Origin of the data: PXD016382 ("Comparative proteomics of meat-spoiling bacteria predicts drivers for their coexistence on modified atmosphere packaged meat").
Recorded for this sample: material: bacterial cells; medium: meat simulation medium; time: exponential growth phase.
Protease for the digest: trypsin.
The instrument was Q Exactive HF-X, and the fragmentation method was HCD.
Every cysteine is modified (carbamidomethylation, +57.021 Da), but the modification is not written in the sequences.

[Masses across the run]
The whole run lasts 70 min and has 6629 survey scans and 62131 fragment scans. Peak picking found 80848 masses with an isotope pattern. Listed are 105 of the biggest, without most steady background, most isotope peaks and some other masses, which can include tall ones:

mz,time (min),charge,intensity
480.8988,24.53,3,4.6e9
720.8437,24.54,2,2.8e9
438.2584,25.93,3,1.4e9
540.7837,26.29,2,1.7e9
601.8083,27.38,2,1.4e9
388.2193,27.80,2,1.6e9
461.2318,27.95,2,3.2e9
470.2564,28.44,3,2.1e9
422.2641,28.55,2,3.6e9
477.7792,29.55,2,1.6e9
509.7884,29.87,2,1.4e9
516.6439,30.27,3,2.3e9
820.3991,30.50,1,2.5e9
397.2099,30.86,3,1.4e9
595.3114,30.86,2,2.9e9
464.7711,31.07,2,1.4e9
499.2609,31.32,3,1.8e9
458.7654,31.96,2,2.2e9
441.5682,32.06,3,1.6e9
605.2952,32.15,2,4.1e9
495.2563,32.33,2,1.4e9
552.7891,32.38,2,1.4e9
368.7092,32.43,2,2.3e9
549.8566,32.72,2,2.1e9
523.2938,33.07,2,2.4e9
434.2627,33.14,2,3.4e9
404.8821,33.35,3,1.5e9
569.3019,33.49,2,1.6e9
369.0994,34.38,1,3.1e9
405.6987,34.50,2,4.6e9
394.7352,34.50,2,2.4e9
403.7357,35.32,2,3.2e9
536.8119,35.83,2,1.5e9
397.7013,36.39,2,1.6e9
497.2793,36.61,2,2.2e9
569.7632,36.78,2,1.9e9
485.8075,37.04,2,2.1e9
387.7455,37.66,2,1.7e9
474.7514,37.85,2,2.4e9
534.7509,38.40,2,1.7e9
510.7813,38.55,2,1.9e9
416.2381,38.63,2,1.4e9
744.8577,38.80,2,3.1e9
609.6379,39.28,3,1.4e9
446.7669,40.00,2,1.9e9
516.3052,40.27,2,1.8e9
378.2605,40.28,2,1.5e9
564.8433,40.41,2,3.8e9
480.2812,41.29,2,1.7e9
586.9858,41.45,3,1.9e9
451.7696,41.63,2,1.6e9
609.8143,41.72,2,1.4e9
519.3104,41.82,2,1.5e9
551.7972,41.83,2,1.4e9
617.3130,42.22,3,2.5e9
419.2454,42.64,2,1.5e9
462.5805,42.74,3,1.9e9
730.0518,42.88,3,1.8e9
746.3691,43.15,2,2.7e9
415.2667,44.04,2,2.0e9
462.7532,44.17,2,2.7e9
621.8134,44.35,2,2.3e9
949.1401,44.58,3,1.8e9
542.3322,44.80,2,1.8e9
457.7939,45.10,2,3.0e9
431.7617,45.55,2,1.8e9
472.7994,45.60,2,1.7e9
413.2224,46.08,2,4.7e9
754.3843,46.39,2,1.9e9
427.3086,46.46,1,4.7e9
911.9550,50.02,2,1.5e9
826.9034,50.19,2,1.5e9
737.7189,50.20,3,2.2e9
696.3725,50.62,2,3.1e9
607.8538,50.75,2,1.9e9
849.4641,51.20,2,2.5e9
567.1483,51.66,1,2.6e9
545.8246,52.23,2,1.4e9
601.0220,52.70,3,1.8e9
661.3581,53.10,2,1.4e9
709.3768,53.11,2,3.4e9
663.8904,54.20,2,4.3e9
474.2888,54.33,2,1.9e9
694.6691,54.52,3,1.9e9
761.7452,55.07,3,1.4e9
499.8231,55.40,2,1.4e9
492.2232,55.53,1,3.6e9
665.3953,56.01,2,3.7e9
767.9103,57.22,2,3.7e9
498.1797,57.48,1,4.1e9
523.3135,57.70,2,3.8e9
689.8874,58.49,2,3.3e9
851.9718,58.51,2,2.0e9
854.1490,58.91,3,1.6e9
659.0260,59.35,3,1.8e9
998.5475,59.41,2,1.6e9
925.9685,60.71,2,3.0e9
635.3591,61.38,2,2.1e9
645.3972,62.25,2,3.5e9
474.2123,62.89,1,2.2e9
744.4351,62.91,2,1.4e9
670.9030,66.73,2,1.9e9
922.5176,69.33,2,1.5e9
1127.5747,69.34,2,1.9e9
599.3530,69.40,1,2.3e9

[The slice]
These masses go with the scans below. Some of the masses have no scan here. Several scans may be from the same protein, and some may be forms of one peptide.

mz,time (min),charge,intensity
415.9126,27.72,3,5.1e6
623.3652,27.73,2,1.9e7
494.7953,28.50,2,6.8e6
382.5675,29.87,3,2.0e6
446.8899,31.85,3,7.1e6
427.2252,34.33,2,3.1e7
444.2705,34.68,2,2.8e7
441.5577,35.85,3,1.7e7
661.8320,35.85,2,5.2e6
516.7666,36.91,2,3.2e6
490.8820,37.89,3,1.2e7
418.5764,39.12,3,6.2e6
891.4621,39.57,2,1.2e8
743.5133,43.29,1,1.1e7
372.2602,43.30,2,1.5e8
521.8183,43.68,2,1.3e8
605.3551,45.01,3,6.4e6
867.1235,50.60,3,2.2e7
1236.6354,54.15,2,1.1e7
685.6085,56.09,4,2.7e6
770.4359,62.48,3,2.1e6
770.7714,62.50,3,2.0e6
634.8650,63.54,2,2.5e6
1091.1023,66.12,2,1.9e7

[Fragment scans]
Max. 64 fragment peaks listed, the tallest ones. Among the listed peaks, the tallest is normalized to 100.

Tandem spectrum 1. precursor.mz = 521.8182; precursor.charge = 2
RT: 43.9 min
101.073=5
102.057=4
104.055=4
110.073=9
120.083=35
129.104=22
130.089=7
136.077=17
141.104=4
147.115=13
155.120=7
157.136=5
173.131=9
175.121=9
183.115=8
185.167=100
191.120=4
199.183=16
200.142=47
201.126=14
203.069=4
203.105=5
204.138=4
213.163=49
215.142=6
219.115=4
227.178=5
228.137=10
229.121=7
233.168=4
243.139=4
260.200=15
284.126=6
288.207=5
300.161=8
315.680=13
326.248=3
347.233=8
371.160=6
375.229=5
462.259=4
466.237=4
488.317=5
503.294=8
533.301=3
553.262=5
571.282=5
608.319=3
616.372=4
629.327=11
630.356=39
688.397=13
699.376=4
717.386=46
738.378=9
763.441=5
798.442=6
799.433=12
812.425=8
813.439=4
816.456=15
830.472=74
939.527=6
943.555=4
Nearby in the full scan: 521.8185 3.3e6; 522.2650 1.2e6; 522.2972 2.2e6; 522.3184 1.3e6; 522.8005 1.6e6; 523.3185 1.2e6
Putative peptide: VIISPADSLK
Assignment confidence: 99%
Source protein: HlyD family efflux transporter periplasmic adaptor subunit (RAK27_02255, A0AAW9JQ85)
Peak assignments:
101.073=5 ?
102.057=4 ?
104.055=4 ?
110.073=9 ?
120.083=35 ?
129.104=22 y1-H2O
130.089=7 y1-NH3
136.077=17 ?
141.104=4 ?
147.115=13 y1
155.120=7 ?
157.136=5 ?
173.131=9 int IS-CO
175.121=9 ?
183.115=8 int IS-H2O
185.167=100 a2
191.120=4 ?
199.183=16 int II-CO
200.142=47 ?
201.126=14 int IS
203.069=4 int DS
203.105=5 ?
204.138=4 ?
213.163=49 b2
215.142=6 ?
219.115=4 ?
227.178=5 int II
228.137=10 ?
229.121=7 ?
233.168=4 ?
243.139=4 ?
260.200=15 y2
284.126=6 int PAD
288.207=5 ?
300.161=8 ?
315.680=13 y6++
326.248=3 b3
347.233=8 y3
371.160=6 int SPAD
375.229=5 ?
462.259=4 y4
466.237=4 ?
488.317=5 ?
503.294=8 ?
533.301=3 y5
553.262=5 ?
571.282=5 ?
608.319=3 ?
616.372=4 ?
629.327=11 ?
630.356=39 y6
688.397=13 ?
699.376=4 y7-H2O
717.386=46 y7
738.378=9 ?
763.441=5 ?
798.442=6 ?
799.433=12 ?
812.425=8 ?
813.439=4 y8-NH3
816.456=15 ?
830.472=74 y8
939.527=6 ?
943.555=4 y9

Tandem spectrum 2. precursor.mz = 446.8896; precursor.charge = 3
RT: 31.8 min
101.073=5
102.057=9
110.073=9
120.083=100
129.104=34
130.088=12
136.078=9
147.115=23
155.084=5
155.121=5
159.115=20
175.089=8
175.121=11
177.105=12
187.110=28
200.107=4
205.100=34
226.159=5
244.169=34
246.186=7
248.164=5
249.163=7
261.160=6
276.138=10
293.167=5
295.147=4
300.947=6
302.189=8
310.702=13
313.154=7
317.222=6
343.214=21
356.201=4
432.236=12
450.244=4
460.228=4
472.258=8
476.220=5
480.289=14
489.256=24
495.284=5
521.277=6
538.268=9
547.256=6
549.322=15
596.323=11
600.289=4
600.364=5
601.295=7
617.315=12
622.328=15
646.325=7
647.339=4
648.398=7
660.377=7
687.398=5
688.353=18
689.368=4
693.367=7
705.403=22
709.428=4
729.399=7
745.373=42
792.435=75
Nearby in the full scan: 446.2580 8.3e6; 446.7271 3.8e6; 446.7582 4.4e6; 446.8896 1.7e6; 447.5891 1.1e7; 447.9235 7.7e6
Putative peptide: M[+15.9949]SDFIEKEPAR
Assignment confidence: 99%
Source protein: Energy-coupling factor ABC transporter ATP-binding protein (RAK27_12350, A0AAW9K4F4)
Peak assignments:
101.073=5 ?
102.057=9 immonium E
110.073=9 ?
120.083=100 immonium F
129.104=34 ?
130.088=12 ?
136.078=9 ?
147.115=23 ?
155.084=5 ?
155.121=5 ?
159.115=20 ?
175.089=8 ?
175.121=11 y1
177.105=12 ?
187.110=28 ?
200.107=4 ?
205.100=34 ?
226.159=5 ?
244.169=34 ?
246.186=7 ?
248.164=5 ?
249.163=7 ?
261.160=6 ?
276.138=10 ?
293.167=5 ?
295.147=4 ?
300.947=6 ?
302.189=8 ?
310.702=13 ?
313.154=7 ?
317.222=6 ?
343.214=21 y3
356.201=4 y6-H2O++
432.236=12 ?
450.244=4 ?
460.228=4 ?
472.258=8 y4
476.220=5 ?
480.289=14 ?
489.256=24 ?
495.284=5 y8++
521.277=6 ?
538.268=9 ?
547.256=6 b9++
549.322=15 ?
596.323=11 ?
600.289=4 ?
600.364=5 ?
601.295=7 ?
617.315=12 ?
622.328=15 ?
646.325=7 ?
647.339=4 ?
648.398=7 ?
660.377=7 ?
687.398=5 ?
688.353=18 ?
689.368=4 ?
693.367=7 ?
705.403=22 ?
709.428=4 ?
729.399=7 y6
745.373=42 ?
792.435=75 ?

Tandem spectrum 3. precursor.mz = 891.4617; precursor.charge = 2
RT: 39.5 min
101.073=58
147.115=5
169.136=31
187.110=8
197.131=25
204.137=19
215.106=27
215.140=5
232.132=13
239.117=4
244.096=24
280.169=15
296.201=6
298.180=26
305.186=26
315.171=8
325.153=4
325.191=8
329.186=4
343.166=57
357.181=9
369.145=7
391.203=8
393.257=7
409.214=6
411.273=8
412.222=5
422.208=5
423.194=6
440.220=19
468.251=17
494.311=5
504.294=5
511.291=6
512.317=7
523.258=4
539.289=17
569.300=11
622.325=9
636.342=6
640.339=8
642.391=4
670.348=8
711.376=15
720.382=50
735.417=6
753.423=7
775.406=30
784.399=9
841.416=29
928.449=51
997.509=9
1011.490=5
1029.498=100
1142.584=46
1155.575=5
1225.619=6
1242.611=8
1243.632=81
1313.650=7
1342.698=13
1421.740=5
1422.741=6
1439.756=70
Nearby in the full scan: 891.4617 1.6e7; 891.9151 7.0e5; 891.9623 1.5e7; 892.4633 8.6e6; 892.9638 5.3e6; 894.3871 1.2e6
Putative peptide: VDQPVTLTSGNTTYTGK
Assignment confidence: 99%
Source protein: HlyD family efflux transporter periplasmic adaptor subunit (RAK27_02255, A0AAW9JQ85)
Peak assignments:
101.073=58 immonium Q
147.115=5 y1
169.136=31 int PV-CO
187.110=8 a2
197.131=25 int PV
204.137=19 y2
215.106=27 b2
215.140=5 int TL
232.132=13 ?
239.117=4 ?
244.096=24 ?
280.169=15 int PVT-H2O
296.201=6 ?
298.180=26 int PVT
305.186=26 y3
315.171=8 a3
325.153=4 b3-H2O
325.191=8 int QPV
329.186=4 ?
343.166=57 b3
357.181=9 ?
369.145=7 ?
391.203=8 ?
393.257=7 ?
409.214=6 ?
411.273=8 ?
412.222=5 a4
422.208=5 b4-H2O
423.194=6 b4-NH3
440.220=19 b4
468.251=17 y4
494.311=5 ?
504.294=5 ?
511.291=6 a5
512.317=7 int PVTLT
523.258=4 ?
539.289=17 b5
569.300=11 y5
622.325=9 b6-H2O
636.342=6 ?
640.339=8 b6
642.391=4 ?
670.348=8 y6
711.376=15 y14-H2O++
720.382=50 y14++
735.417=6 b7-H2O
753.423=7 b7
775.406=30 y15-H2O++
784.399=9 y7
841.416=29 y8
928.449=51 y9
997.509=9 ?
1011.490=5 y10-H2O
1029.498=100 y10
1142.584=46 y11
1155.575=5 ?
1225.619=6 y12-H2O
1242.611=8 ?
1243.632=81 y12
1313.650=7 ?
1342.698=13 y13
1421.740=5 y14-H2O
1422.741=6 y14-NH3
1439.756=70 y14
Probably co-isolated: GGEIIASGTPEEVANNPK [z=2] - b3 244.096, b4 357.181, y9 997.509, y11 1155.575, y12 1242.611, y13 1313.650

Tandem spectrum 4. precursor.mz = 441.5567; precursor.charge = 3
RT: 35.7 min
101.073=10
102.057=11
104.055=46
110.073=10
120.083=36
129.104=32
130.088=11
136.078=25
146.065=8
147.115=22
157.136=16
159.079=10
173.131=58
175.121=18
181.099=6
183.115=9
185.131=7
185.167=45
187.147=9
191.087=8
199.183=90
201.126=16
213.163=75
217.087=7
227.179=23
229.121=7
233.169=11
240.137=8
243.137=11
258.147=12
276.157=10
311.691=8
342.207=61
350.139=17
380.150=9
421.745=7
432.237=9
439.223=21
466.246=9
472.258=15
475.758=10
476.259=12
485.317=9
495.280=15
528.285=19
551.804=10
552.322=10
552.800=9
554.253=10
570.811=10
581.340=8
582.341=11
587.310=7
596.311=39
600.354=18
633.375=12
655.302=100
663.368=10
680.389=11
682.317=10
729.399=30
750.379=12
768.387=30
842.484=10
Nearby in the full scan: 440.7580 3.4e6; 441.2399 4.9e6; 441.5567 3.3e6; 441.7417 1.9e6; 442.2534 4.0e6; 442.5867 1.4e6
Relative to scan 2, this peptide measures about 16.00 Da lighter. Shared peaks include scan 2's y1, y4, y6 and y8++.
Putative peptide: MSDFIEKEPAR
Assignment confidence: 99%
Source protein: Energy-coupling factor ABC transporter ATP-binding protein (RAK27_12350, A0AAW9K4F4)
Peak assignments:
101.073=10 ?
102.057=11 immonium E
104.055=46 immonium M
110.073=10 ?
120.083=36 immonium F
129.104=32 ?
130.088=11 ?
136.078=25 ?
146.065=8 ?
147.115=22 ?
157.136=16 ?
159.079=10 ?
173.131=58 ?
175.121=18 y1
181.099=6 ?
183.115=9 ?
185.131=7 ?
185.167=45 ?
187.147=9 ?
191.087=8 a2
199.183=90 ?
201.126=16 ?
213.163=75 ?
217.087=7 ?
227.179=23 ?
229.121=7 ?
233.169=11 ?
240.137=8 ?
243.137=11 ?
258.147=12 ?
276.157=10 ?
311.691=8 ?
342.207=61 ?
350.139=17 int SDF
380.150=9 ?
421.745=7 y7++
432.237=9 ?
439.223=21 ?
466.246=9 ?
472.258=15 y4
475.758=10 ?
476.259=12 ?
485.317=9 ?
495.280=15 y8++
528.285=19 ?
551.804=10 ?
552.322=10 ?
552.800=9 y9++
554.253=10 ?
570.811=10 ?
581.340=8 ?
582.341=11 y5-H2O
587.310=7 y10-H2O++
596.311=39 y10++
600.354=18 y5
633.375=12 ?
655.302=100 ?
663.368=10 ?
680.389=11 ?
682.317=10 ?
729.399=30 y6
750.379=12 ?
768.387=30 ?
842.484=10 y7

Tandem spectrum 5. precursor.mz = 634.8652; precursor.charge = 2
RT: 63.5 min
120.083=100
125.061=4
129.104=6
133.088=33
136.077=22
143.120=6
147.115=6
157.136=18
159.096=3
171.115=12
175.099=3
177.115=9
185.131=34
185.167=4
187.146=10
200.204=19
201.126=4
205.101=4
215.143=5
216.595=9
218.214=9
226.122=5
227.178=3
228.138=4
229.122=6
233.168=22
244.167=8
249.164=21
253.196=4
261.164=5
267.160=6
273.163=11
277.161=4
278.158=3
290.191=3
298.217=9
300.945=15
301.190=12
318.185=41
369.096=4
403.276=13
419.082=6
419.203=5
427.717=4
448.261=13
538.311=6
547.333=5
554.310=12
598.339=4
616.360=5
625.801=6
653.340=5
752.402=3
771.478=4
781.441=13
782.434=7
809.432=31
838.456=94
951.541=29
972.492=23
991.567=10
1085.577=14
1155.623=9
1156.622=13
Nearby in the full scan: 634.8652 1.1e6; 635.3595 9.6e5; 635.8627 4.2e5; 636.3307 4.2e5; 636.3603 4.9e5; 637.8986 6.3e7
Putative peptide: LGFIGFSVFGPK
Assignment confidence: 99%
Source protein: HlyD family efflux transporter periplasmic adaptor subunit (RAK27_02255, A0AAW9JQ85)
Peak assignments:
120.083=100 immonium F
125.061=4 ?
129.104=6 y1-H2O
133.088=33 ?
136.077=22 ?
143.120=6 a2
147.115=6 y1
157.136=18 ?
159.096=3 ?
171.115=12 b2
175.099=3 ?
177.115=9 ?
185.131=34 ?
185.167=4 ?
187.146=10 ?
200.204=19 ?
201.126=4 ?
205.101=4 int GF
215.143=5 ?
216.595=9 ?
218.214=9 ?
226.122=5 ?
227.178=3 ?
228.138=4 ?
229.122=6 ?
233.168=22 int FI-CO
244.167=8 y2
249.164=21 ?
253.196=4 ?
261.164=5 int FI
267.160=6 ?
273.163=11 ?
277.161=4 ?
278.158=3 ?
290.191=3 a3
298.217=9 ?
300.945=15 ?
301.190=12 y3
318.185=41 b3
369.096=4 ?
403.276=13 ?
419.082=6 ?
419.203=5 ?
427.717=4 ?
448.261=13 y4
538.311=6 ?
547.333=5 y5
554.310=12 ?
598.339=4 ?
616.360=5 y6-H2O
625.801=6 ?
653.340=5 ?
752.402=3 ?
771.478=4 ?
781.441=13 y7
782.434=7 ?
809.432=31 ?
838.456=94 y8
951.541=29 y9
972.492=23 ?
991.567=10 ?
1085.577=14 ?
1155.623=9 y11
1156.622=13 ?

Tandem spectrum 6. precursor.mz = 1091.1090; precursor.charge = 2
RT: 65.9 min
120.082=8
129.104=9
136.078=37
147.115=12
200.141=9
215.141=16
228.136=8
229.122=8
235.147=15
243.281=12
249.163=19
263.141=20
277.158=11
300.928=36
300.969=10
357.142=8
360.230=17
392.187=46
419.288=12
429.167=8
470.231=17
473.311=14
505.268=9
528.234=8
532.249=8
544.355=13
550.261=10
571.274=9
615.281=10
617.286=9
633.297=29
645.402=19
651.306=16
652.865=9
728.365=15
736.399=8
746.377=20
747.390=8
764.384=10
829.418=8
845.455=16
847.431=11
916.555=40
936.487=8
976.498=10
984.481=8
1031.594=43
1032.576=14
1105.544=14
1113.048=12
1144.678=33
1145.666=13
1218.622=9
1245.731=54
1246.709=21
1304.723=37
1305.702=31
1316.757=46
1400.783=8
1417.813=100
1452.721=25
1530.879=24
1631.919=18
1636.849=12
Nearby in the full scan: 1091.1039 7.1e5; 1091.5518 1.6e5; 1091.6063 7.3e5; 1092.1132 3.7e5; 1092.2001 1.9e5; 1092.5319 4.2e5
Putative peptide: YLDGTTITATIDGTITALNVK
Assignment confidence: 90%
Source protein: HlyD family efflux transporter periplasmic adaptor subunit (RAK27_02255, A0AAW9JQ85)
Peak assignments:
120.082=8 ?
129.104=9 y1-H2O
136.078=37 immonium Y
147.115=12 y1
200.141=9 int LN-CO
215.141=16 int TI
228.136=8 int LN
229.122=8 int LD
235.147=15 ?
243.281=12 ?
249.163=19 a2
263.141=20 ?
277.158=11 b2
300.928=36 ?
300.969=10 ?
357.142=8 ?
360.230=17 y3
392.187=46 b3
419.288=12 ?
429.167=8 ?
470.231=17 ?
473.311=14 y4
505.268=9 ?
528.234=8 ?
532.249=8 b5-H2O
544.355=13 y5
550.261=10 b5
571.274=9 ?
615.281=10 ?
617.286=9 ?
633.297=29 b6-H2O
645.402=19 y6
651.306=16 b6
652.865=9 ?
728.365=15 ?
736.399=8 a7
746.377=20 b7-H2O
747.390=8 ?
764.384=10 b7
829.418=8 ?
845.455=16 ?
847.431=11 b8-H2O
916.555=40 y9
936.487=8 b9
976.498=10 ?
984.481=8 ?
1031.594=43 y10
1032.576=14 ?
1105.544=14 ?
1113.048=12 ?
1144.678=33 y11
1145.666=13 ?
1218.622=9 ?
1245.731=54 y12
1246.709=21 ?
1304.723=37 ?
1305.702=31 ?
1316.757=46 y13
1400.783=8 y14-NH3
1417.813=100 y14
1452.721=25 ?
1530.879=24 y15
1631.919=18 y16
1636.849=12 ?

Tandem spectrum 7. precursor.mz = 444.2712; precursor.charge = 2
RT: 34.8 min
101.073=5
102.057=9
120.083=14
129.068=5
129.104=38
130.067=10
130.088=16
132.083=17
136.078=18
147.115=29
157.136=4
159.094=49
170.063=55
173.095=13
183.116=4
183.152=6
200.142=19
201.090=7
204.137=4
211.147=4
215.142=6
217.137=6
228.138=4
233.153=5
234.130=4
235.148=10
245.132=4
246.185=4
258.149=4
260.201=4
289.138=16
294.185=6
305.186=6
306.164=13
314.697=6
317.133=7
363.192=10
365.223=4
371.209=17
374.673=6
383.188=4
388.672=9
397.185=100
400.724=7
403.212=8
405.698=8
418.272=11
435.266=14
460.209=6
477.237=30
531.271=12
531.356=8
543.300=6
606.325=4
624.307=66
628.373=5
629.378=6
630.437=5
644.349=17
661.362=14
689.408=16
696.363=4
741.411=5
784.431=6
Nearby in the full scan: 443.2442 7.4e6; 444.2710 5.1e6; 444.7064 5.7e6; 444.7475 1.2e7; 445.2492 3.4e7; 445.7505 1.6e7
Putative peptide: QEVLATVK
Assignment confidence: 85%
Lower-ranked matches: LDQILTGK, probability 5%
The evidence is split between these peptides.
Source protein: Energy-coupling factor ABC transporter ATP-binding protein (RAK27_12350, A0AAW9K4F4)
Peak assignments (best match):
101.073=5 a1
102.057=9 immonium E
120.083=14 ?
129.068=5 ?
129.104=38 y1-H2O
130.067=10 ?
130.088=16 y1-NH3
132.083=17 ?
136.078=18 ?
147.115=29 y1
157.136=4 ?
159.094=49 ?
170.063=55 ?
173.095=13 ?
183.116=4 ?
183.152=6 ?
200.142=19 ?
201.090=7 ?
204.137=4 ?
211.147=4 ?
215.142=6 ?
217.137=6 ?
228.138=4 ?
233.153=5 ?
234.130=4 ?
235.148=10 ?
245.132=4 ?
246.185=4 y2
258.149=4 ?
260.201=4 ?
289.138=16 ?
294.185=6 ?
305.186=6 ?
306.164=13 ?
314.697=6 ?
317.133=7 ?
363.192=10 ?
365.223=4 ?
371.209=17 ?
374.673=6 ?
383.188=4 ?
388.672=9 ?
397.185=100 ?
400.724=7 ?
403.212=8 ?
405.698=8 ?
418.272=11 y4
435.266=14 prec-H2O++
460.209=6 ?
477.237=30 ?
531.271=12 ?
531.356=8 y5
543.300=6 ?
606.325=4 ?
624.307=66 ?
628.373=5 ?
629.378=6 ?
630.437=5 ?
644.349=17 ?
661.362=14 ?
689.408=16 ?
696.363=4 ?
741.411=5 ?
784.431=6 ?

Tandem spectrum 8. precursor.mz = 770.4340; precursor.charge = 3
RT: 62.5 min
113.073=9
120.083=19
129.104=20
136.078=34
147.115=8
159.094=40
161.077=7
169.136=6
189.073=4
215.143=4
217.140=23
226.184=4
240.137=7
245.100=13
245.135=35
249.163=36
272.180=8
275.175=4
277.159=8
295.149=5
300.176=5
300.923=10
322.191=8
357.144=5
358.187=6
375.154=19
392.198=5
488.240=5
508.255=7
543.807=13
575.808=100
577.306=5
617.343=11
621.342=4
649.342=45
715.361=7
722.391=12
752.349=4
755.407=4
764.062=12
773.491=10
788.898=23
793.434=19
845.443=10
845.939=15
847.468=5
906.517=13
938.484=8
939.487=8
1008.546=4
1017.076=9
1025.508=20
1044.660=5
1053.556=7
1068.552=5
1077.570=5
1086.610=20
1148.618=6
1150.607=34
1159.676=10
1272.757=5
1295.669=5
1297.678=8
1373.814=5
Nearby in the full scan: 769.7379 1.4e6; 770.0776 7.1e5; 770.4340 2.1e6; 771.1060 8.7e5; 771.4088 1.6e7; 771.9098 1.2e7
Relative to scan 6, this peptide measures about 128.08 Da heavier. Recurring here: that scan's b2 and y1. Moved by the same mass: that scan's y6 to 773.491 (y7 here), y10 to 1159.676 (y11 here), y11 to 1272.757 (y12 here), y12 to 1373.814 (y13 here).
Putative peptide: YLDGTTITATIDGTITALNVKK
Assignment confidence: 90%
Source protein: HlyD family efflux transporter periplasmic adaptor subunit (RAK27_02255, A0AAW9JQ85)
Peak assignments:
113.073=9 ?
120.083=19 ?
129.104=20 y1-H2O
136.078=34 immonium Y
147.115=8 y1
159.094=40 ?
161.077=7 ?
169.136=6 ?
189.073=4 ?
215.143=4 ?
217.140=23 ?
226.184=4 ?
240.137=7 ?
245.100=13 ?
245.135=35 ?
249.163=36 a2
272.180=8 ?
275.175=4 ?
277.159=8 b2
295.149=5 ?
300.176=5 ?
300.923=10 ?
322.191=8 ?
357.144=5 ?
358.187=6 ?
375.154=19 int DGTT
392.198=5 ?
488.240=5 ?
508.255=7 ?
543.807=13 ?
575.808=100 ?
577.306=5 ?
617.343=11 ?
621.342=4 ?
649.342=45 ?
715.361=7 ?
722.391=12 ?
752.349=4 ?
755.407=4 ?
764.062=12 ?
773.491=10 y7
788.898=23 ?
793.434=19 ?
845.443=10 ?
845.939=15 ?
847.468=5 ?
906.517=13 ?
938.484=8 ?
939.487=8 ?
1008.546=4 y20-NH3++
1017.076=9 y20++
1025.508=20 ?
1044.660=5 y10
1053.556=7 ?
1068.552=5 ?
1077.570=5 ?
1086.610=20 ?
1148.618=6 ?
1150.607=34 b11
1159.676=10 y11
1272.757=5 y12
1295.669=5 ?
1297.678=8 ?
1373.814=5 y13
Probably co-isolated: IMFPM[+15.9949]IATLGEFR [z=2] - b2 245.135, y2 322.191, y4 508.255, y5 621.342, y6 722.391, y8 906.517, y9 1053.556, y11 1297.678

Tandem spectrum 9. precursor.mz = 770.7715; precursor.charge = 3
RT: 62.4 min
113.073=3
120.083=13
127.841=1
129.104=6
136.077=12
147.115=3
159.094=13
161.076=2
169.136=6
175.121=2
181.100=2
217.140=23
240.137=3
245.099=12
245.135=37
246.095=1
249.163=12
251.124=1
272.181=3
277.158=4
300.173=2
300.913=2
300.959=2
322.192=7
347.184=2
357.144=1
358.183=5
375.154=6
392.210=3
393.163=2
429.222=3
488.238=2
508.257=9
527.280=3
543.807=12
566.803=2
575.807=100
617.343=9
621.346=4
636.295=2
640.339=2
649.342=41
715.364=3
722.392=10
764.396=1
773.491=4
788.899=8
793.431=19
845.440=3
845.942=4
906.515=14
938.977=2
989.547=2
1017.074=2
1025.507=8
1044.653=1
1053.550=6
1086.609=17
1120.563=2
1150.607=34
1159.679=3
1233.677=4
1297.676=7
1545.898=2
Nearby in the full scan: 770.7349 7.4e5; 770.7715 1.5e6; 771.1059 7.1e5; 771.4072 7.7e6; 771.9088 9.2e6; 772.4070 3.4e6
Putative peptide: YLDGTTITATIDGTITALNVKK at M+1
Assignment confidence: 70%
Source protein: HlyD family efflux transporter periplasmic adaptor subunit (RAK27_02255, A0AAW9JQ85), if the peptide is right
Peak assignments:
113.073=3 ?
120.083=13 ?
127.841=1 ?
129.104=6 y1-H2O
136.077=12 immonium Y
147.115=3 y1
159.094=13 ?
161.076=2 ?
169.136=6 ?
175.121=2 ?
181.100=2 ?
217.140=23 ?
240.137=3 ?
245.099=12 ?
245.135=37 ?
246.095=1 ?
249.163=12 a2
251.124=1 ?
272.181=3 ?
277.158=4 b2
300.173=2 ?
300.913=2 ?
300.959=2 ?
322.192=7 ?
347.184=2 ?
357.144=1 ?
358.183=5 ?
375.154=6 ?
392.210=3 ?
393.163=2 ?
429.222=3 ?
488.238=2 ?
508.257=9 ?
527.280=3 ?
543.807=12 ?
566.803=2 ?
575.807=100 ?
617.343=9 ?
621.346=4 ?
636.295=2 ?
640.339=2 ?
649.342=41 ?
715.364=3 ?
722.392=10 ?
764.396=1 b7
773.491=4 y7
788.899=8 ?
793.431=19 ?
845.440=3 ?
845.942=4 ?
906.515=14 ?
938.977=2 ?
989.547=2 ?
1017.074=2 y20++
1025.507=8 ?
1044.653=1 y10
1053.550=6 ?
1086.609=17 ?
1120.563=2 ?
1150.607=34 b11
1159.679=3 y11
1233.677=4 ?
1297.676=7 ?
1545.898=2 y15

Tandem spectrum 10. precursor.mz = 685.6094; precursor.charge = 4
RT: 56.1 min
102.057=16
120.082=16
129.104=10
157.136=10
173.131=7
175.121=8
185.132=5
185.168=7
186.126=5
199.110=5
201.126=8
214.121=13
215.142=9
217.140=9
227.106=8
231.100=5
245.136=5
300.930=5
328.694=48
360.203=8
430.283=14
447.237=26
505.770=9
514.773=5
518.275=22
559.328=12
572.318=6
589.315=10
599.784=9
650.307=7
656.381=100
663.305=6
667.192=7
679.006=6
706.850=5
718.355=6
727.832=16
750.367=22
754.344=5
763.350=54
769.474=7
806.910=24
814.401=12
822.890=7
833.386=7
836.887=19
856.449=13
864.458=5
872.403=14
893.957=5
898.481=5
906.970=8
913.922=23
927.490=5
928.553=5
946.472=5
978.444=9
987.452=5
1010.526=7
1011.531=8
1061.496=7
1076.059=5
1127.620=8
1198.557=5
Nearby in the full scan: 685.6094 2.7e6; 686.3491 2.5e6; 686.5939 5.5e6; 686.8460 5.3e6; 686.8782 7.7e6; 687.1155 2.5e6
Putative peptide: AIKEEENLTVISITHDIDEAASANR
Assignment confidence: 99%
Source protein: Energy-coupling factor ABC transporter ATP-binding protein (RAK27_12350, A0AAW9K4F4)
Peak assignments:
102.057=16 immonium E
120.082=16 ?
129.104=10 ?
157.136=10 a2
173.131=7 ?
175.121=8 y1
185.132=5 b2
185.168=7 ?
186.126=5 ?
199.110=5 ?
201.126=8 ?
214.121=13 ?
215.142=9 ?
217.140=9 ?
227.106=8 ?
231.100=5 ?
245.136=5 ?
300.930=5 ?
328.694=48 ?
360.203=8 y3
430.283=14 ?
447.237=26 y4
505.770=9 b9-H2O++
514.773=5 b9++
518.275=22 y5
559.328=12 ?
572.318=6 ?
589.315=10 y6
599.784=9 y11++
650.307=7 y12++
656.381=100 ?
663.305=6 ?
667.192=7 ?
679.006=6 ?
706.850=5 y13++
718.355=6 y7
727.832=16 ?
750.367=22 y14++
754.344=5 ?
763.350=54 ?
769.474=7 ?
806.910=24 y15++
814.401=12 b7
822.890=7 ?
833.386=7 y8
836.887=19 ?
856.449=13 y16++
864.458=5 ?
872.403=14 ?
893.957=5 ?
898.481=5 ?
906.970=8 y17++
913.922=23 ?
927.490=5 b8
928.553=5 ?
946.472=5 y9
978.444=9 ?
987.452=5 ?
1010.526=7 b9-H2O
1011.531=8 b18++
1061.496=7 y10
1076.059=5 b19++
1127.620=8 ?
1198.557=5 y11

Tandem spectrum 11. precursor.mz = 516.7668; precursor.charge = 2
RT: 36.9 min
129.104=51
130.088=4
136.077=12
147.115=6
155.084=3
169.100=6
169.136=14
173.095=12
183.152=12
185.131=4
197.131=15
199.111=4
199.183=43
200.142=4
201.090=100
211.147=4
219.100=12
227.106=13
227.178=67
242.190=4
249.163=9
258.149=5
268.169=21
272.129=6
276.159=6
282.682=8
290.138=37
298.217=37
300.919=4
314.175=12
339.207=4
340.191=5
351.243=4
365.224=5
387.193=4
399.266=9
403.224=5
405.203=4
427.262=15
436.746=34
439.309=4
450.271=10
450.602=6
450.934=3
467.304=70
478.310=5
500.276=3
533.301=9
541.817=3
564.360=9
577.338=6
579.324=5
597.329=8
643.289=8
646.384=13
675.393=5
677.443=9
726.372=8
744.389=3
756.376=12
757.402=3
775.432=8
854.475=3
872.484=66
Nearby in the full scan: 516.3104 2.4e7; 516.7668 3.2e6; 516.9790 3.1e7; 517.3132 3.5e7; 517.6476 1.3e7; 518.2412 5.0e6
Putative peptide: unidentified

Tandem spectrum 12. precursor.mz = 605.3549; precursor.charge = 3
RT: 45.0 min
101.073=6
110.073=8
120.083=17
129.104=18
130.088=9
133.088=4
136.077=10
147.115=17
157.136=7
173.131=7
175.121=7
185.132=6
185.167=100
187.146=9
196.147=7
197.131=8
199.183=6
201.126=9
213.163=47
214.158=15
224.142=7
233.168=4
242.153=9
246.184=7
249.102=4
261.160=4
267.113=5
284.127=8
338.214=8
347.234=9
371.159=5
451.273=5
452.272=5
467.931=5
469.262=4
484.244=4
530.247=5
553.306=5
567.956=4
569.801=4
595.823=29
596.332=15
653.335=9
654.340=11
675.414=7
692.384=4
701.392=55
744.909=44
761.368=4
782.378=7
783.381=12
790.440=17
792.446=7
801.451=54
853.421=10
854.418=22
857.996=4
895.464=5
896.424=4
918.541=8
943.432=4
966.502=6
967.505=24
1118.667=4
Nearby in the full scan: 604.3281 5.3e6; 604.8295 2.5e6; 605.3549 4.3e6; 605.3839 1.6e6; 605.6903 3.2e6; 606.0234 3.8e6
Against scan 1, the neutral mass is about 771.42 Da heavier. Recurring here: that scan's b2 and y1. Moved by the same mass, divided by the ion's charge: that scan's y3 to 1118.667 (y11 here), y6++ to 701.392 (y14++ here).
Putative peptide: VIISPADSLKN[+0.9840]GTAVTVK
Assignment confidence: 99%
Source protein: HlyD family efflux transporter periplasmic adaptor subunit (RAK27_02255, A0AAW9JQ85)
Peak assignments:
101.073=6 ?
110.073=8 ?
120.083=17 ?
129.104=18 y1-H2O
130.088=9 y1-NH3
133.088=4 ?
136.077=10 ?
147.115=17 y1
157.136=7 ?
173.131=7 int IS-CO
175.121=7 ?
185.132=6 ?
185.167=100 a2
187.146=9 ?
196.147=7 ?
197.131=8 ?
199.183=6 ?
201.126=9 int IS
213.163=47 b2
214.158=15 ?
224.142=7 ?
233.168=4 ?
242.153=9 ?
246.184=7 y2
249.102=4 ?
261.160=4 ?
267.113=5 ?
284.127=8 int PAD
338.214=8 y7++
347.234=9 y3
371.159=5 int SPAD
451.273=5 ?
452.272=5 ?
467.931=5 ?
469.262=4 ?
484.244=4 int PADSL
530.247=5 ?
553.306=5 ?
567.956=4 ?
569.801=4 ?
595.823=29 ?
596.332=15 ?
653.335=9 ?
654.340=11 ?
675.414=7 y7
692.384=4 y14-H2O++
701.392=55 y14++
744.909=44 y15++
761.368=4 ?
782.378=7 ?
783.381=12 ?
790.440=17 y8
792.446=7 y16-H2O++
801.451=54 y16++
853.421=10 ?
854.418=22 ?
857.996=4 y17++
895.464=5 ?
896.424=4 ?
918.541=8 y9
943.432=4 ?
966.502=6 ?
967.505=24 ?
1118.667=4 y11

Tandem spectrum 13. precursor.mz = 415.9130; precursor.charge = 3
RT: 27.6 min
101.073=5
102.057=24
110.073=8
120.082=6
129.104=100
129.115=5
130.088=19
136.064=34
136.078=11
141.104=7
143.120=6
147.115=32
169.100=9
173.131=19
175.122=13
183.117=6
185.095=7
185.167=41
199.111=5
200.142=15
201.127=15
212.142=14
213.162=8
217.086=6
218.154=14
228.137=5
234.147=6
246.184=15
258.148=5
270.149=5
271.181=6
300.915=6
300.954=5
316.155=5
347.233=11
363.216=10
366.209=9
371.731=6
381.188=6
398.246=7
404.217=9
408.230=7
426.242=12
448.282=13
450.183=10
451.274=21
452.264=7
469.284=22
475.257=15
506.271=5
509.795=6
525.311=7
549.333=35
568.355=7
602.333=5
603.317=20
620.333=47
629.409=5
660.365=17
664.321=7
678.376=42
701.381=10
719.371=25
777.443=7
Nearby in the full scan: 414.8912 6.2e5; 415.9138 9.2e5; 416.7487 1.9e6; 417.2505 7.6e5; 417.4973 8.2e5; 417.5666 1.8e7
Putative peptide: AKAPTVETTTVK
Assignment confidence: 99%
Source protein: HlyD family efflux transporter periplasmic adaptor subunit (RAK27_02255, A0AAW9JQ85)
Peak assignments:
101.073=5 ?
102.057=24 immonium E
110.073=8 ?
120.082=6 ?
129.104=100 y1-H2O
129.115=5 ?
130.088=19 y1-NH3
136.064=34 ?
136.078=11 ?
141.104=7 ?
143.120=6 ?
147.115=32 y1
169.100=9 ?
173.131=19 ?
175.122=13 ?
183.117=6 b2-NH3
185.095=7 ?
185.167=41 ?
199.111=5 ?
200.142=15 b2
201.127=15 ?
212.142=14 ?
213.162=8 ?
217.086=6 ?
218.154=14 ?
228.137=5 ?
234.147=6 ?
246.184=15 y2
258.148=5 ?
270.149=5 int APT
271.181=6 b3
300.915=6 ?
300.954=5 ?
316.155=5 ?
347.233=11 y3
363.216=10 ?
366.209=9 ?
371.731=6 ?
381.188=6 ?
398.246=7 int KAPT
404.217=9 ?
408.230=7 ?
426.242=12 ?
448.282=13 y4
450.183=10 ?
451.274=21 b5-H2O
452.264=7 ?
469.284=22 b5
475.257=15 ?
506.271=5 ?
509.795=6 ?
525.311=7 ?
549.333=35 y5
568.355=7 b6
602.333=5 ?
603.317=20 ?
620.333=47 ?
629.409=5 ?
660.365=17 y6-H2O
664.321=7 ?
678.376=42 y6
701.381=10 ?
719.371=25 ?
777.443=7 y7

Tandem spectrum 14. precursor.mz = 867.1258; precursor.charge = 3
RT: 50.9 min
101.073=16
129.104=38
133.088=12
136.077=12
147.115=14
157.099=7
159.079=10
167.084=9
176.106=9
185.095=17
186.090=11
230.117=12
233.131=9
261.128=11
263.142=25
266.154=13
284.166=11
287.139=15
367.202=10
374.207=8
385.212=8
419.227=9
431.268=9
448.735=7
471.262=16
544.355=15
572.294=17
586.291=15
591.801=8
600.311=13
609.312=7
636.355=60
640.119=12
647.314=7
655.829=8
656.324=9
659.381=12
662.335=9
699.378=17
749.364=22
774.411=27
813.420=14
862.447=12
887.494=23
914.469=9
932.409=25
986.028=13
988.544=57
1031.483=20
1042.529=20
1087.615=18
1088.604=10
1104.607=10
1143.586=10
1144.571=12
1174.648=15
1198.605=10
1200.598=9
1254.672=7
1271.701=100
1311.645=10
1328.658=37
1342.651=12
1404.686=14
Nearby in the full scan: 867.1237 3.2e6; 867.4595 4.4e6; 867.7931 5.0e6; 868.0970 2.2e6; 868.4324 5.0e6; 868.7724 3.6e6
Putative peptide: KDQVDLNTQTGQPSVTIDDLGNLK
Assignment confidence: 99%
Source protein: HlyD family efflux transporter periplasmic adaptor subunit (RAK27_02255, A0AAW9JQ85)
Peak assignments:
101.073=16 immonium Q
129.104=38 y1-H2O
133.088=12 ?
136.077=12 ?
147.115=14 y1
157.099=7 int PS-CO
159.079=10 int TG
167.084=9 int PS-H2O
176.106=9 ?
185.095=17 int PS
186.090=11 int GQ
230.117=12 int TQ
233.131=9 ?
261.128=11 ?
263.142=25 ?
266.154=13 int PSV-H2O
284.166=11 int PSV
287.139=15 int QTG
367.202=10 ?
374.207=8 ?
385.212=8 int PSVT
419.227=9 ?
431.268=9 y4
448.735=7 b8-H2O++
471.262=16 b4
544.355=15 y5
572.294=17 b10++
586.291=15 b5
591.801=8 b11-H2O++
600.311=13 ?
609.312=7 ?
636.355=60 y12++
640.119=12 ?
647.314=7 ?
655.829=8 b12-H2O++
656.324=9 b12-NH3++
659.381=12 y6
662.335=9 ?
699.378=17 b6
749.364=22 ?
774.411=27 y7
813.420=14 b7
862.447=12 ?
887.494=23 y8
914.469=9 b8
932.409=25 ?
986.028=13 ?
988.544=57 y9
1031.483=20 ?
1042.529=20 b9
1087.615=18 y10
1088.604=10 ?
1104.607=10 ?
1143.586=10 b10
1144.571=12 ?
1174.648=15 y11
1198.605=10 ?
1200.598=9 b11
1254.672=7 y12-NH3
1271.701=100 y12
1311.645=10 b12-NH3
1328.658=37 b12
1342.651=12 ?
1404.686=14 ?

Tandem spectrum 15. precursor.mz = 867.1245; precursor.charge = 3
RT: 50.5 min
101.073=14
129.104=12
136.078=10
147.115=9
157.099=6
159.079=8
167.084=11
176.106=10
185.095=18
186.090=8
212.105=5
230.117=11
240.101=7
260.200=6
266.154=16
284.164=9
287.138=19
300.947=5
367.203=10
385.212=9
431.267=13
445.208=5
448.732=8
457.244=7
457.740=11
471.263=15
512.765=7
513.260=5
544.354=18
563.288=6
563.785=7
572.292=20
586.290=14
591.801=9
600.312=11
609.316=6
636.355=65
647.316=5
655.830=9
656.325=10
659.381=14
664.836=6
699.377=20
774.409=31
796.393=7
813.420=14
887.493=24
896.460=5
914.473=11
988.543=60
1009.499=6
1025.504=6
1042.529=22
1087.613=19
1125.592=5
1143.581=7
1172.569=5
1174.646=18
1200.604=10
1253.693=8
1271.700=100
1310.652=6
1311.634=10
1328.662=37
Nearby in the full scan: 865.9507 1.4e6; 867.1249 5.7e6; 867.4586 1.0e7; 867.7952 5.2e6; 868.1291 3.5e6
Same precursor as scan 14 and at about the same time. Recurring here: that scan's y6, y7, y8, y9, y10, y11, y12 and y12++.
Putative peptide: KDQVDLNTQTGQPSVTIDDLGNLK
Assignment confidence: 99%
Source protein: HlyD family efflux transporter periplasmic adaptor subunit (RAK27_02255, A0AAW9JQ85)
Peak assignments:
101.073=14 immonium Q
129.104=12 y1-H2O
136.078=10 ?
147.115=9 y1
157.099=6 int PS-CO
159.079=8 int TG
167.084=11 int PS-H2O
176.106=10 ?
185.095=18 int PS
186.090=8 int GQ
212.105=5 int TQ-H2O
230.117=11 int TQ
240.101=7 ?
260.200=6 y2
266.154=16 int PSV-H2O
284.164=9 int PSV
287.138=19 int QTG
300.947=5 ?
367.203=10 ?
385.212=9 int PSVT
431.267=13 y4
445.208=5 int NTQT
448.732=8 b8-H2O++
457.244=7 int LNTQ
457.740=11 b8++
471.263=15 b4
512.765=7 b9-H2O++
513.260=5 b9-NH3++
544.354=18 y5
563.288=6 b10-H2O++
563.785=7 b10-NH3++
572.292=20 b10++
586.290=14 b5
591.801=9 b11-H2O++
600.312=11 ?
609.316=6 ?
636.355=65 y12++
647.316=5 ?
655.830=9 b12-H2O++
656.325=10 b12-NH3++
659.381=14 y6
664.836=6 b12++
699.377=20 b6
774.409=31 y7
796.393=7 b7-NH3
813.420=14 b7
887.493=24 y8
896.460=5 b8-H2O
914.473=11 b8
988.543=60 y9
1009.499=6 ?
1025.504=6 b9-NH3
1042.529=22 b9
1087.613=19 y10
1125.592=5 ?
1143.581=7 b10
1172.569=5 ?
1174.646=18 y11
1200.604=10 b11
1253.693=8 y12-H2O
1271.700=100 y12
1310.652=6 b12-H2O
1311.634=10 b12-NH3
1328.662=37 b12

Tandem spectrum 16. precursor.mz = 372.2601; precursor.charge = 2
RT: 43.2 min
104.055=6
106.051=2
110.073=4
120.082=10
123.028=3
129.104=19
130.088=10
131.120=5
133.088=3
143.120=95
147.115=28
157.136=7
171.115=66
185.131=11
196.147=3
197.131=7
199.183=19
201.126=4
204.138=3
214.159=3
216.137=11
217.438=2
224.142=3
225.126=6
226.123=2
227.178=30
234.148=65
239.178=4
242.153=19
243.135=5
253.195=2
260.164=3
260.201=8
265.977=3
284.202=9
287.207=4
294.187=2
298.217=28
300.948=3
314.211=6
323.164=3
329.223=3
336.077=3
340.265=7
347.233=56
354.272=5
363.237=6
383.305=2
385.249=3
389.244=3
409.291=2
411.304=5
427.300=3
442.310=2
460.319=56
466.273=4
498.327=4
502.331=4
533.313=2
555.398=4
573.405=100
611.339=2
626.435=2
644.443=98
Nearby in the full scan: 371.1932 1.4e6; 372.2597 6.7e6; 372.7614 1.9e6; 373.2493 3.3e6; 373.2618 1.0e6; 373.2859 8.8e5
Putative peptide: VAILLSK
Assignment confidence: 99%
Source protein: HlyD family efflux transporter periplasmic adaptor subunit (RAK27_02255, A0AAW9JQ85)
Peak assignments:
104.055=6 ?
106.051=2 ?
110.073=4 ?
120.082=10 ?
123.028=3 ?
129.104=19 y1-H2O
130.088=10 y1-NH3
131.120=5 ?
133.088=3 ?
143.120=95 a2
147.115=28 y1
157.136=7 int AI-CO
171.115=66 b2
185.131=11 int AI
196.147=3 ?
197.131=7 ?
199.183=19 int IL-CO
201.126=4 int LS
204.138=3 ?
214.159=3 ?
216.137=11 y2-H2O
217.438=2 ?
224.142=3 ?
225.126=6 ?
226.123=2 ?
227.178=30 int IL
234.148=65 y2
239.178=4 ?
242.153=19 ?
243.135=5 ?
253.195=2 ?
260.164=3 ?
260.201=8 ?
265.977=3 ?
284.202=9 b3
287.207=4 y5++
294.187=2 ?
298.217=28 int AIL
300.948=3 ?
314.211=6 y6-NH3++
323.164=3 ?
329.223=3 y3-H2O
336.077=3 ?
340.265=7 int ILL
347.233=56 y3
354.272=5 ?
363.237=6 ?
383.305=2 ?
385.249=3 ?
389.244=3 ?
409.291=2 ?
411.304=5 int AILL
427.300=3 int ILLS
442.310=2 y4-H2O
460.319=56 y4
466.273=4 ?
498.327=4 ?
502.331=4 ?
533.313=2 ?
555.398=4 y5-H2O
573.405=100 y5
611.339=2 ?
626.435=2 y6-H2O
644.443=98 y6

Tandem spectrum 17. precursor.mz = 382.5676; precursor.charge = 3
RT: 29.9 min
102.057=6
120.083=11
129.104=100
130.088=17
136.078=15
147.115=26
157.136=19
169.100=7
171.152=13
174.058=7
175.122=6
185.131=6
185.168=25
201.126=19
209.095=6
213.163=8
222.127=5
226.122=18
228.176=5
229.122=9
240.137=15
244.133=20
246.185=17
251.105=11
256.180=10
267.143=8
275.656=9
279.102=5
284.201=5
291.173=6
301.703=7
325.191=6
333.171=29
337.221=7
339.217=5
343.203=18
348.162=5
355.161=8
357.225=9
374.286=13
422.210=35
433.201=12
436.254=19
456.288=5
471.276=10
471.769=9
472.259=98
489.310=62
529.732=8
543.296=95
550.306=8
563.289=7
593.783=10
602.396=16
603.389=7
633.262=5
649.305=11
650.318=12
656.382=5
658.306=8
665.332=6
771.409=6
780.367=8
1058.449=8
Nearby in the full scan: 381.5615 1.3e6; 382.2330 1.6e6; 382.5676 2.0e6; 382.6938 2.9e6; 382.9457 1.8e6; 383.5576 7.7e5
Putative peptide: RVTDAIDKVK at M+1
Assignment confidence: 99%
Source protein: Energy-coupling factor ABC transporter ATP-binding protein (RAK27_12350, A0AAW9K4F4)
Peak assignments:
102.057=6 ?
120.083=11 b2-NH3++
129.104=100 y1-H2O
130.088=17 y1-NH3
136.078=15 ?
147.115=26 y1
157.136=19 ?
169.100=7 ?
171.152=13 ?
174.058=7 ?
175.122=6 ?
185.131=6 ?
185.168=25 ?
201.126=19 ?
209.095=6 ?
213.163=8 ?
222.127=5 ?
226.122=18 ?
228.176=5 y2-H2O
229.122=9 ?
240.137=15 ?
244.133=20 ?
246.185=17 y2
251.105=11 ?
256.180=10 b2
267.143=8 ?
275.656=9 ?
279.102=5 ?
284.201=5 ?
291.173=6 ?
301.703=7 y5++
325.191=6 ?
333.171=29 ?
337.221=7 y6++
339.217=5 b3-H2O
343.203=18 int DKV
348.162=5 ?
355.161=8 ?
357.225=9 ?
374.286=13 ?
422.210=35 ?
433.201=12 ?
436.254=19 y8-H2O++
456.288=5 int IDKV
471.276=10 ?
471.769=9 ?
472.259=98 b4
489.310=62 y4
529.732=8 ?
543.296=95 b5
550.306=8 ?
563.289=7 ?
593.783=10 ?
602.396=16 y5
603.389=7 ?
633.262=5 ?
649.305=11 ?
650.318=12 ?
656.382=5 b6
658.306=8 ?
665.332=6 ?
771.409=6 b7
780.367=8 ?
1058.449=8 ?

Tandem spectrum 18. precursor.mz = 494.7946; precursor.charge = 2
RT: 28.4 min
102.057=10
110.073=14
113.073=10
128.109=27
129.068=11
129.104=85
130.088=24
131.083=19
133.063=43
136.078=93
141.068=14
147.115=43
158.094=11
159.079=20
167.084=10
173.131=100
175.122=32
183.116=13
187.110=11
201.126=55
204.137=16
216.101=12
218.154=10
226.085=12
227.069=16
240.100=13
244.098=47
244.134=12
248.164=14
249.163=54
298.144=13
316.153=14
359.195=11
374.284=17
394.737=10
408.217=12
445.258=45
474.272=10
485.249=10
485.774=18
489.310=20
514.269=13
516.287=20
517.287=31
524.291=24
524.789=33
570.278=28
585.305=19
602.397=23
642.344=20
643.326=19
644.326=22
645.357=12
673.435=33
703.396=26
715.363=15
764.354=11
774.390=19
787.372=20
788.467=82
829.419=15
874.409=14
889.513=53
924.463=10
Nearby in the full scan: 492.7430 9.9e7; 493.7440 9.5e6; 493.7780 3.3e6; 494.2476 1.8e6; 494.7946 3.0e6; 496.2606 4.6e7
Putative peptide: VTDAIDKVK
Assignment confidence: 99%
Source protein: Energy-coupling factor ABC transporter ATP-binding protein (RAK27_12350, A0AAW9K4F4)
Peak assignments:
102.057=10 ?
110.073=14 ?
113.073=10 ?
128.109=27 ?
129.068=11 ?
129.104=85 y1-H2O
130.088=24 y1-NH3
131.083=19 ?
133.063=43 ?
136.078=93 ?
141.068=14 ?
147.115=43 y1
158.094=11 ?
159.079=20 ?
167.084=10 ?
173.131=100 a2
175.122=32 ?
183.116=13 b2-H2O
187.110=11 ?
201.126=55 b2
204.137=16 ?
216.101=12 ?
218.154=10 ?
226.085=12 ?
227.069=16 ?
240.100=13 ?
244.098=47 ?
244.134=12 ?
248.164=14 ?
249.163=54 ?
298.144=13 b3-H2O
316.153=14 b3
359.195=11 ?
374.284=17 y3
394.737=10 y7++
408.217=12 ?
445.258=45 y8++
474.272=10 ?
485.249=10 ?
485.774=18 ?
489.310=20 y4
514.269=13 ?
516.287=20 ?
517.287=31 ?
524.291=24 ?
524.789=33 ?
570.278=28 ?
585.305=19 ?
602.397=23 y5
642.344=20 ?
643.326=19 ?
644.326=22 ?
645.357=12 ?
673.435=33 y6
703.396=26 ?
715.363=15 ?
764.354=11 ?
774.390=19 ?
787.372=20 ?
788.467=82 y7
829.419=15 ?
874.409=14 ?
889.513=53 y8
924.463=10 ?

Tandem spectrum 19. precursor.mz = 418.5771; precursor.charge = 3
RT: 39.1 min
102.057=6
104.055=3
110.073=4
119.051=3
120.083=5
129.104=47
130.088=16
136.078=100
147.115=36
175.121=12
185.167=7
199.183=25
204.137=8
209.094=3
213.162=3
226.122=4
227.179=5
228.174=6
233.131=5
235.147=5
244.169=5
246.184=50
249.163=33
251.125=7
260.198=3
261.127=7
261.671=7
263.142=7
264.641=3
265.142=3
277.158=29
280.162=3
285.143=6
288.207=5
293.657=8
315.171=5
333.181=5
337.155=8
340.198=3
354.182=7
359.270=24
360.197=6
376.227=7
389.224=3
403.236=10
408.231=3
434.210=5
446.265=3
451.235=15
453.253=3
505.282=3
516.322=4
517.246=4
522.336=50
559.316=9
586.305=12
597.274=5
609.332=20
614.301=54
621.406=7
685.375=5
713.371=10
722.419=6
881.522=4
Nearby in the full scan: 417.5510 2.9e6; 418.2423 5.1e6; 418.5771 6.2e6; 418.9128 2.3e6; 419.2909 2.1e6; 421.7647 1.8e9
Putative peptide: ENKPYVYIVK at M+1
Assignment confidence: 99%
Source protein: HlyD family efflux transporter periplasmic adaptor subunit (RAK27_02255, A0AAW9JQ85)
Peak assignments:
102.057=6 a1
104.055=3 ?
110.073=4 ?
119.051=3 ?
120.083=5 ?
129.104=47 y1-H2O
130.088=16 y1-NH3
136.078=100 immonium Y
147.115=36 y1
175.121=12 ?
185.167=7 int IV-CO
199.183=25 ?
204.137=8 ?
209.094=3 ?
213.162=3 int IV
226.122=4 b4-H2O++
227.179=5 ?
228.174=6 y2-H2O
233.131=5 int PY-CO
235.147=5 int YV-CO
244.169=5 ?
246.184=50 y2
249.163=33 int YI-CO
251.125=7 ?
260.198=3 ?
261.127=7 int PY
261.671=7 y4++
263.142=7 int YV
264.641=3 ?
265.142=3 ?
277.158=29 int YI
280.162=3 ?
285.143=6 ?
288.207=5 ?
293.657=8 ?
315.171=5 ?
333.181=5 ?
337.155=8 ?
340.198=3 ?
354.182=7 b3-H2O
359.270=24 y3
360.197=6 int PYV
376.227=7 int VYI
389.224=3 int KPY
403.236=10 ?
408.231=3 ?
434.210=5 ?
446.265=3 ?
451.235=15 b4-H2O
453.253=3 ?
505.282=3 ?
516.322=4 ?
517.246=4 ?
522.336=50 y4
559.316=9 ?
586.305=12 ?
597.274=5 ?
609.332=20 ?
614.301=54 b5-H2O
621.406=7 y5
685.375=5 ?
713.371=10 b6-H2O
722.419=6 ?
881.522=4 y7

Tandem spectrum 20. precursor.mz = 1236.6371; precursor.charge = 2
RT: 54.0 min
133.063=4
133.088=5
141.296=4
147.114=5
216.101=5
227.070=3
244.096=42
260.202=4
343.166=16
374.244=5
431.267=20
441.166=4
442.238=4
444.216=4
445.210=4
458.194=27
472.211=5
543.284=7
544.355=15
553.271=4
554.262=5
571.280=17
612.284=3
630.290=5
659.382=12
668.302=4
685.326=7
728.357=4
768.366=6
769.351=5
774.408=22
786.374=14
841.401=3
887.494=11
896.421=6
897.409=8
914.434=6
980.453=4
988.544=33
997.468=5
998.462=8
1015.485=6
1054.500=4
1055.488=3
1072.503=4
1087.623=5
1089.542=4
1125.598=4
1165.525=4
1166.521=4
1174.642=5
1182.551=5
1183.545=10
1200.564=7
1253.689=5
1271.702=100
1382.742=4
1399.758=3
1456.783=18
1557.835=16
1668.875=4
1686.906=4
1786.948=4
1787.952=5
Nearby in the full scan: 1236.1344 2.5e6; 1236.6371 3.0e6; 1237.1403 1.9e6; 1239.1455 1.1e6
Putative peptide: DQVDLNTQTGQPSVTIDDLGNLK at M+1
Assignment confidence: 99%
Source protein: HlyD family efflux transporter periplasmic adaptor subunit (RAK27_02255, A0AAW9JQ85)
Peak assignments:
133.063=4 ?
133.088=5 ?
141.296=4 ?
147.114=5 y1
216.101=5 a2
227.070=3 b2-NH3
244.096=42 b2
260.202=4 y2
343.166=16 b3
374.244=5 y3
431.267=20 y4
441.166=4 b4-NH3
442.238=4 int VDLN
444.216=4 int DLNT
445.210=4 int NTQT
458.194=27 b4
472.211=5 ?
543.284=7 a5
544.355=15 y5
553.271=4 b5-H2O
554.262=5 ?
571.280=17 b5
612.284=3 ?
630.290=5 ?
659.382=12 y6
668.302=4 b6-NH3
685.326=7 b6
728.357=4 ?
768.366=6 b7-H2O
769.351=5 b7-NH3
774.408=22 y7
786.374=14 b7
841.401=3 ?
887.494=11 y8
896.421=6 b8-H2O
897.409=8 b8-NH3
914.434=6 b8
980.453=4 ?
988.544=33 y9
997.468=5 b9-H2O
998.462=8 b9-NH3
1015.485=6 b9
1054.500=4 b10-H2O
1055.488=3 b10-NH3
1072.503=4 b10
1087.623=5 y10
1089.542=4 ?
1125.598=4 ?
1165.525=4 ?
1166.521=4 ?
1174.642=5 y11
1182.551=5 b11-H2O
1183.545=10 b11-NH3
1200.564=7 b11
1253.689=5 y12-H2O
1271.702=100 y12
1382.742=4 y13-NH3
1399.758=3 y13
1456.783=18 y14
1557.835=16 y15
1668.875=4 y16-NH3
1686.906=4 ?
1786.948=4 y17
1787.952=5 y17 isotope

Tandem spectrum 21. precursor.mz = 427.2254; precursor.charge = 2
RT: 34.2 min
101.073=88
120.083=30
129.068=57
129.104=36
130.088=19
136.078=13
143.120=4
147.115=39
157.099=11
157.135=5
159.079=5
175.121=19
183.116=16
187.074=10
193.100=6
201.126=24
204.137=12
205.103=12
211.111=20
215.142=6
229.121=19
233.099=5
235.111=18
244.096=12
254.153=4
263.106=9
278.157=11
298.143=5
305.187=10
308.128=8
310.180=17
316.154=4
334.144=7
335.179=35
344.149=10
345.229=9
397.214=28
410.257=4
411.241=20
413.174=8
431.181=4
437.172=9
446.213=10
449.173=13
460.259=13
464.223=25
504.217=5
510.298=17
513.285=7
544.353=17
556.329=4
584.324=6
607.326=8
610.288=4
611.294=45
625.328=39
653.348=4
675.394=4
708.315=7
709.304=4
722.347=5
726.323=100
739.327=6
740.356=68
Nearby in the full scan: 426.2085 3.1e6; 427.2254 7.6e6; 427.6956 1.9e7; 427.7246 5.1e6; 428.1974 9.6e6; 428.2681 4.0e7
Putative peptide: LDDISYK
Assignment confidence: 99%
Source protein: Energy-coupling factor ABC transporter ATP-binding protein (RAK27_12350, A0AAW9K4F4)
Peak assignments:
101.073=88 ?
120.083=30 ?
129.068=57 ?
129.104=36 y1-H2O
130.088=19 y1-NH3
136.078=13 immonium Y
143.120=4 ?
147.115=39 y1
157.099=11 ?
157.135=5 ?
159.079=5 ?
175.121=19 ?
183.116=16 ?
187.074=10 ?
193.100=6 ?
201.126=24 a2
204.137=12 ?
205.103=12 ?
211.111=20 b2-H2O
215.142=6 ?
229.121=19 b2
233.099=5 ?
235.111=18 ?
244.096=12 ?
254.153=4 ?
263.106=9 ?
278.157=11 ?
298.143=5 ?
305.187=10 ?
308.128=8 ?
310.180=17 y2
316.154=4 a3
334.144=7 ?
335.179=35 ?
344.149=10 b3
345.229=9 ?
397.214=28 y3
410.257=4 ?
411.241=20 ?
413.174=8 ?
431.181=4 int DDIS
437.172=9 ?
446.213=10 ?
449.173=13 ?
460.259=13 ?
464.223=25 ?
504.217=5 ?
510.298=17 y4
513.285=7 ?
544.353=17 ?
556.329=4 ?
584.324=6 ?
607.326=8 ?
610.288=4 ?
611.294=45 ?
625.328=39 y5
653.348=4 ?
675.394=4 ?
708.315=7 ?
709.304=4 ?
722.347=5 y6-H2O
726.323=100 ?
739.327=6 ?
740.356=68 y6

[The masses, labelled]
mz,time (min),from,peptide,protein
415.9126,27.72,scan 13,AKAPTVETTTVK,HlyD family efflux transporter periplasmic adaptor subunit (A0AAW9JQ85)
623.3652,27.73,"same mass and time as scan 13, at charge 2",AKAPTVETTTVK,HlyD family efflux transporter periplasmic adaptor subunit (A0AAW9JQ85)
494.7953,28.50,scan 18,VTDAIDKVK,Energy-coupling factor ABC transporter ATP-binding protein (A0AAW9K4F4)
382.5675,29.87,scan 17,RVTDAIDKVK at M+1,Energy-coupling factor ABC transporter ATP-binding protein (A0AAW9K4F4)
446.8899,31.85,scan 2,M[+15.9949]SDFIEKEPAR,Energy-coupling factor ABC transporter ATP-binding protein (A0AAW9K4F4)
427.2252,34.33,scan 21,LDDISYK,Energy-coupling factor ABC transporter ATP-binding protein (A0AAW9K4F4)
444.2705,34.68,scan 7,QEVLATVK,Energy-coupling factor ABC transporter ATP-binding protein (A0AAW9K4F4)
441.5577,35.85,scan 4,MSDFIEKEPAR,Energy-coupling factor ABC transporter ATP-binding protein (A0AAW9K4F4)
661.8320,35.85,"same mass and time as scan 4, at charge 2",MSDFIEKEPAR,Energy-coupling factor ABC transporter ATP-binding protein (A0AAW9K4F4)
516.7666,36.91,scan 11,unknown,-
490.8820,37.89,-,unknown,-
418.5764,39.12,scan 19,ENKPYVYIVK at M+1,HlyD family efflux transporter periplasmic adaptor subunit (A0AAW9JQ85)
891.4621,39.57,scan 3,VDQPVTLTSGNTTYTGK,HlyD family efflux transporter periplasmic adaptor subunit (A0AAW9JQ85)
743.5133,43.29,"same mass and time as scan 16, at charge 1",VAILLSK,HlyD family efflux transporter periplasmic adaptor subunit (A0AAW9JQ85)
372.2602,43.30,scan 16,VAILLSK,HlyD family efflux transporter periplasmic adaptor subunit (A0AAW9JQ85)
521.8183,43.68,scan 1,VIISPADSLK,HlyD family efflux transporter periplasmic adaptor subunit (A0AAW9JQ85)
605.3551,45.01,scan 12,VIISPADSLKN[+0.9840]GTAVTVK,HlyD family efflux transporter periplasmic adaptor subunit (A0AAW9JQ85)
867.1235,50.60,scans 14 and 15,KDQVDLNTQTGQPSVTIDDLGNLK,HlyD family efflux transporter periplasmic adaptor subunit (A0AAW9JQ85)
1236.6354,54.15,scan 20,DQVDLNTQTGQPSVTIDDLGNLK at M+1,HlyD family efflux transporter periplasmic adaptor subunit (A0AAW9JQ85)
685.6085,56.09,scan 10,AIKEEENLTVISITHDIDEAASANR,Energy-coupling factor ABC transporter ATP-binding protein (A0AAW9K4F4)
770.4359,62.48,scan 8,YLDGTTITATIDGTITALNVKK,HlyD family efflux transporter periplasmic adaptor subunit (A0AAW9JQ85)
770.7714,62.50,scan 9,YLDGTTITATIDGTITALNVKK at M+1 (uncertain),"HlyD family efflux transporter periplasmic adaptor subunit (A0AAW9JQ85), if the peptide is right"
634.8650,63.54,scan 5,LGFIGFSVFGPK,HlyD family efflux transporter periplasmic adaptor subunit (A0AAW9JQ85)
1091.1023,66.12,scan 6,YLDGTTITATIDGTITALNVK,HlyD family efflux transporter periplasmic adaptor subunit (A0AAW9JQ85)

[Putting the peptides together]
- Scans 1, 3, 5, 6, 8, 12, 13, 14, 15, 16, 19 and 20: 11 peptides of HlyD family efflux transporter periplasmic adaptor subunit (RAK27_02255, A0AAW9JQ85). These scans cover residues 16-27, 30-41, 89-140, 148-164, 229-238 and 269-286 of its 286 residues. Scan 9 may belong here too.
- Scans 2, 4, 7, 10, 17, 18 and 21: 6 peptides of Energy-coupling factor ABC transporter ATP-binding protein (RAK27_12350, A0AAW9K4F4). These scans cover residues 7-13, 120-140 and 177-209 of its 279 residues.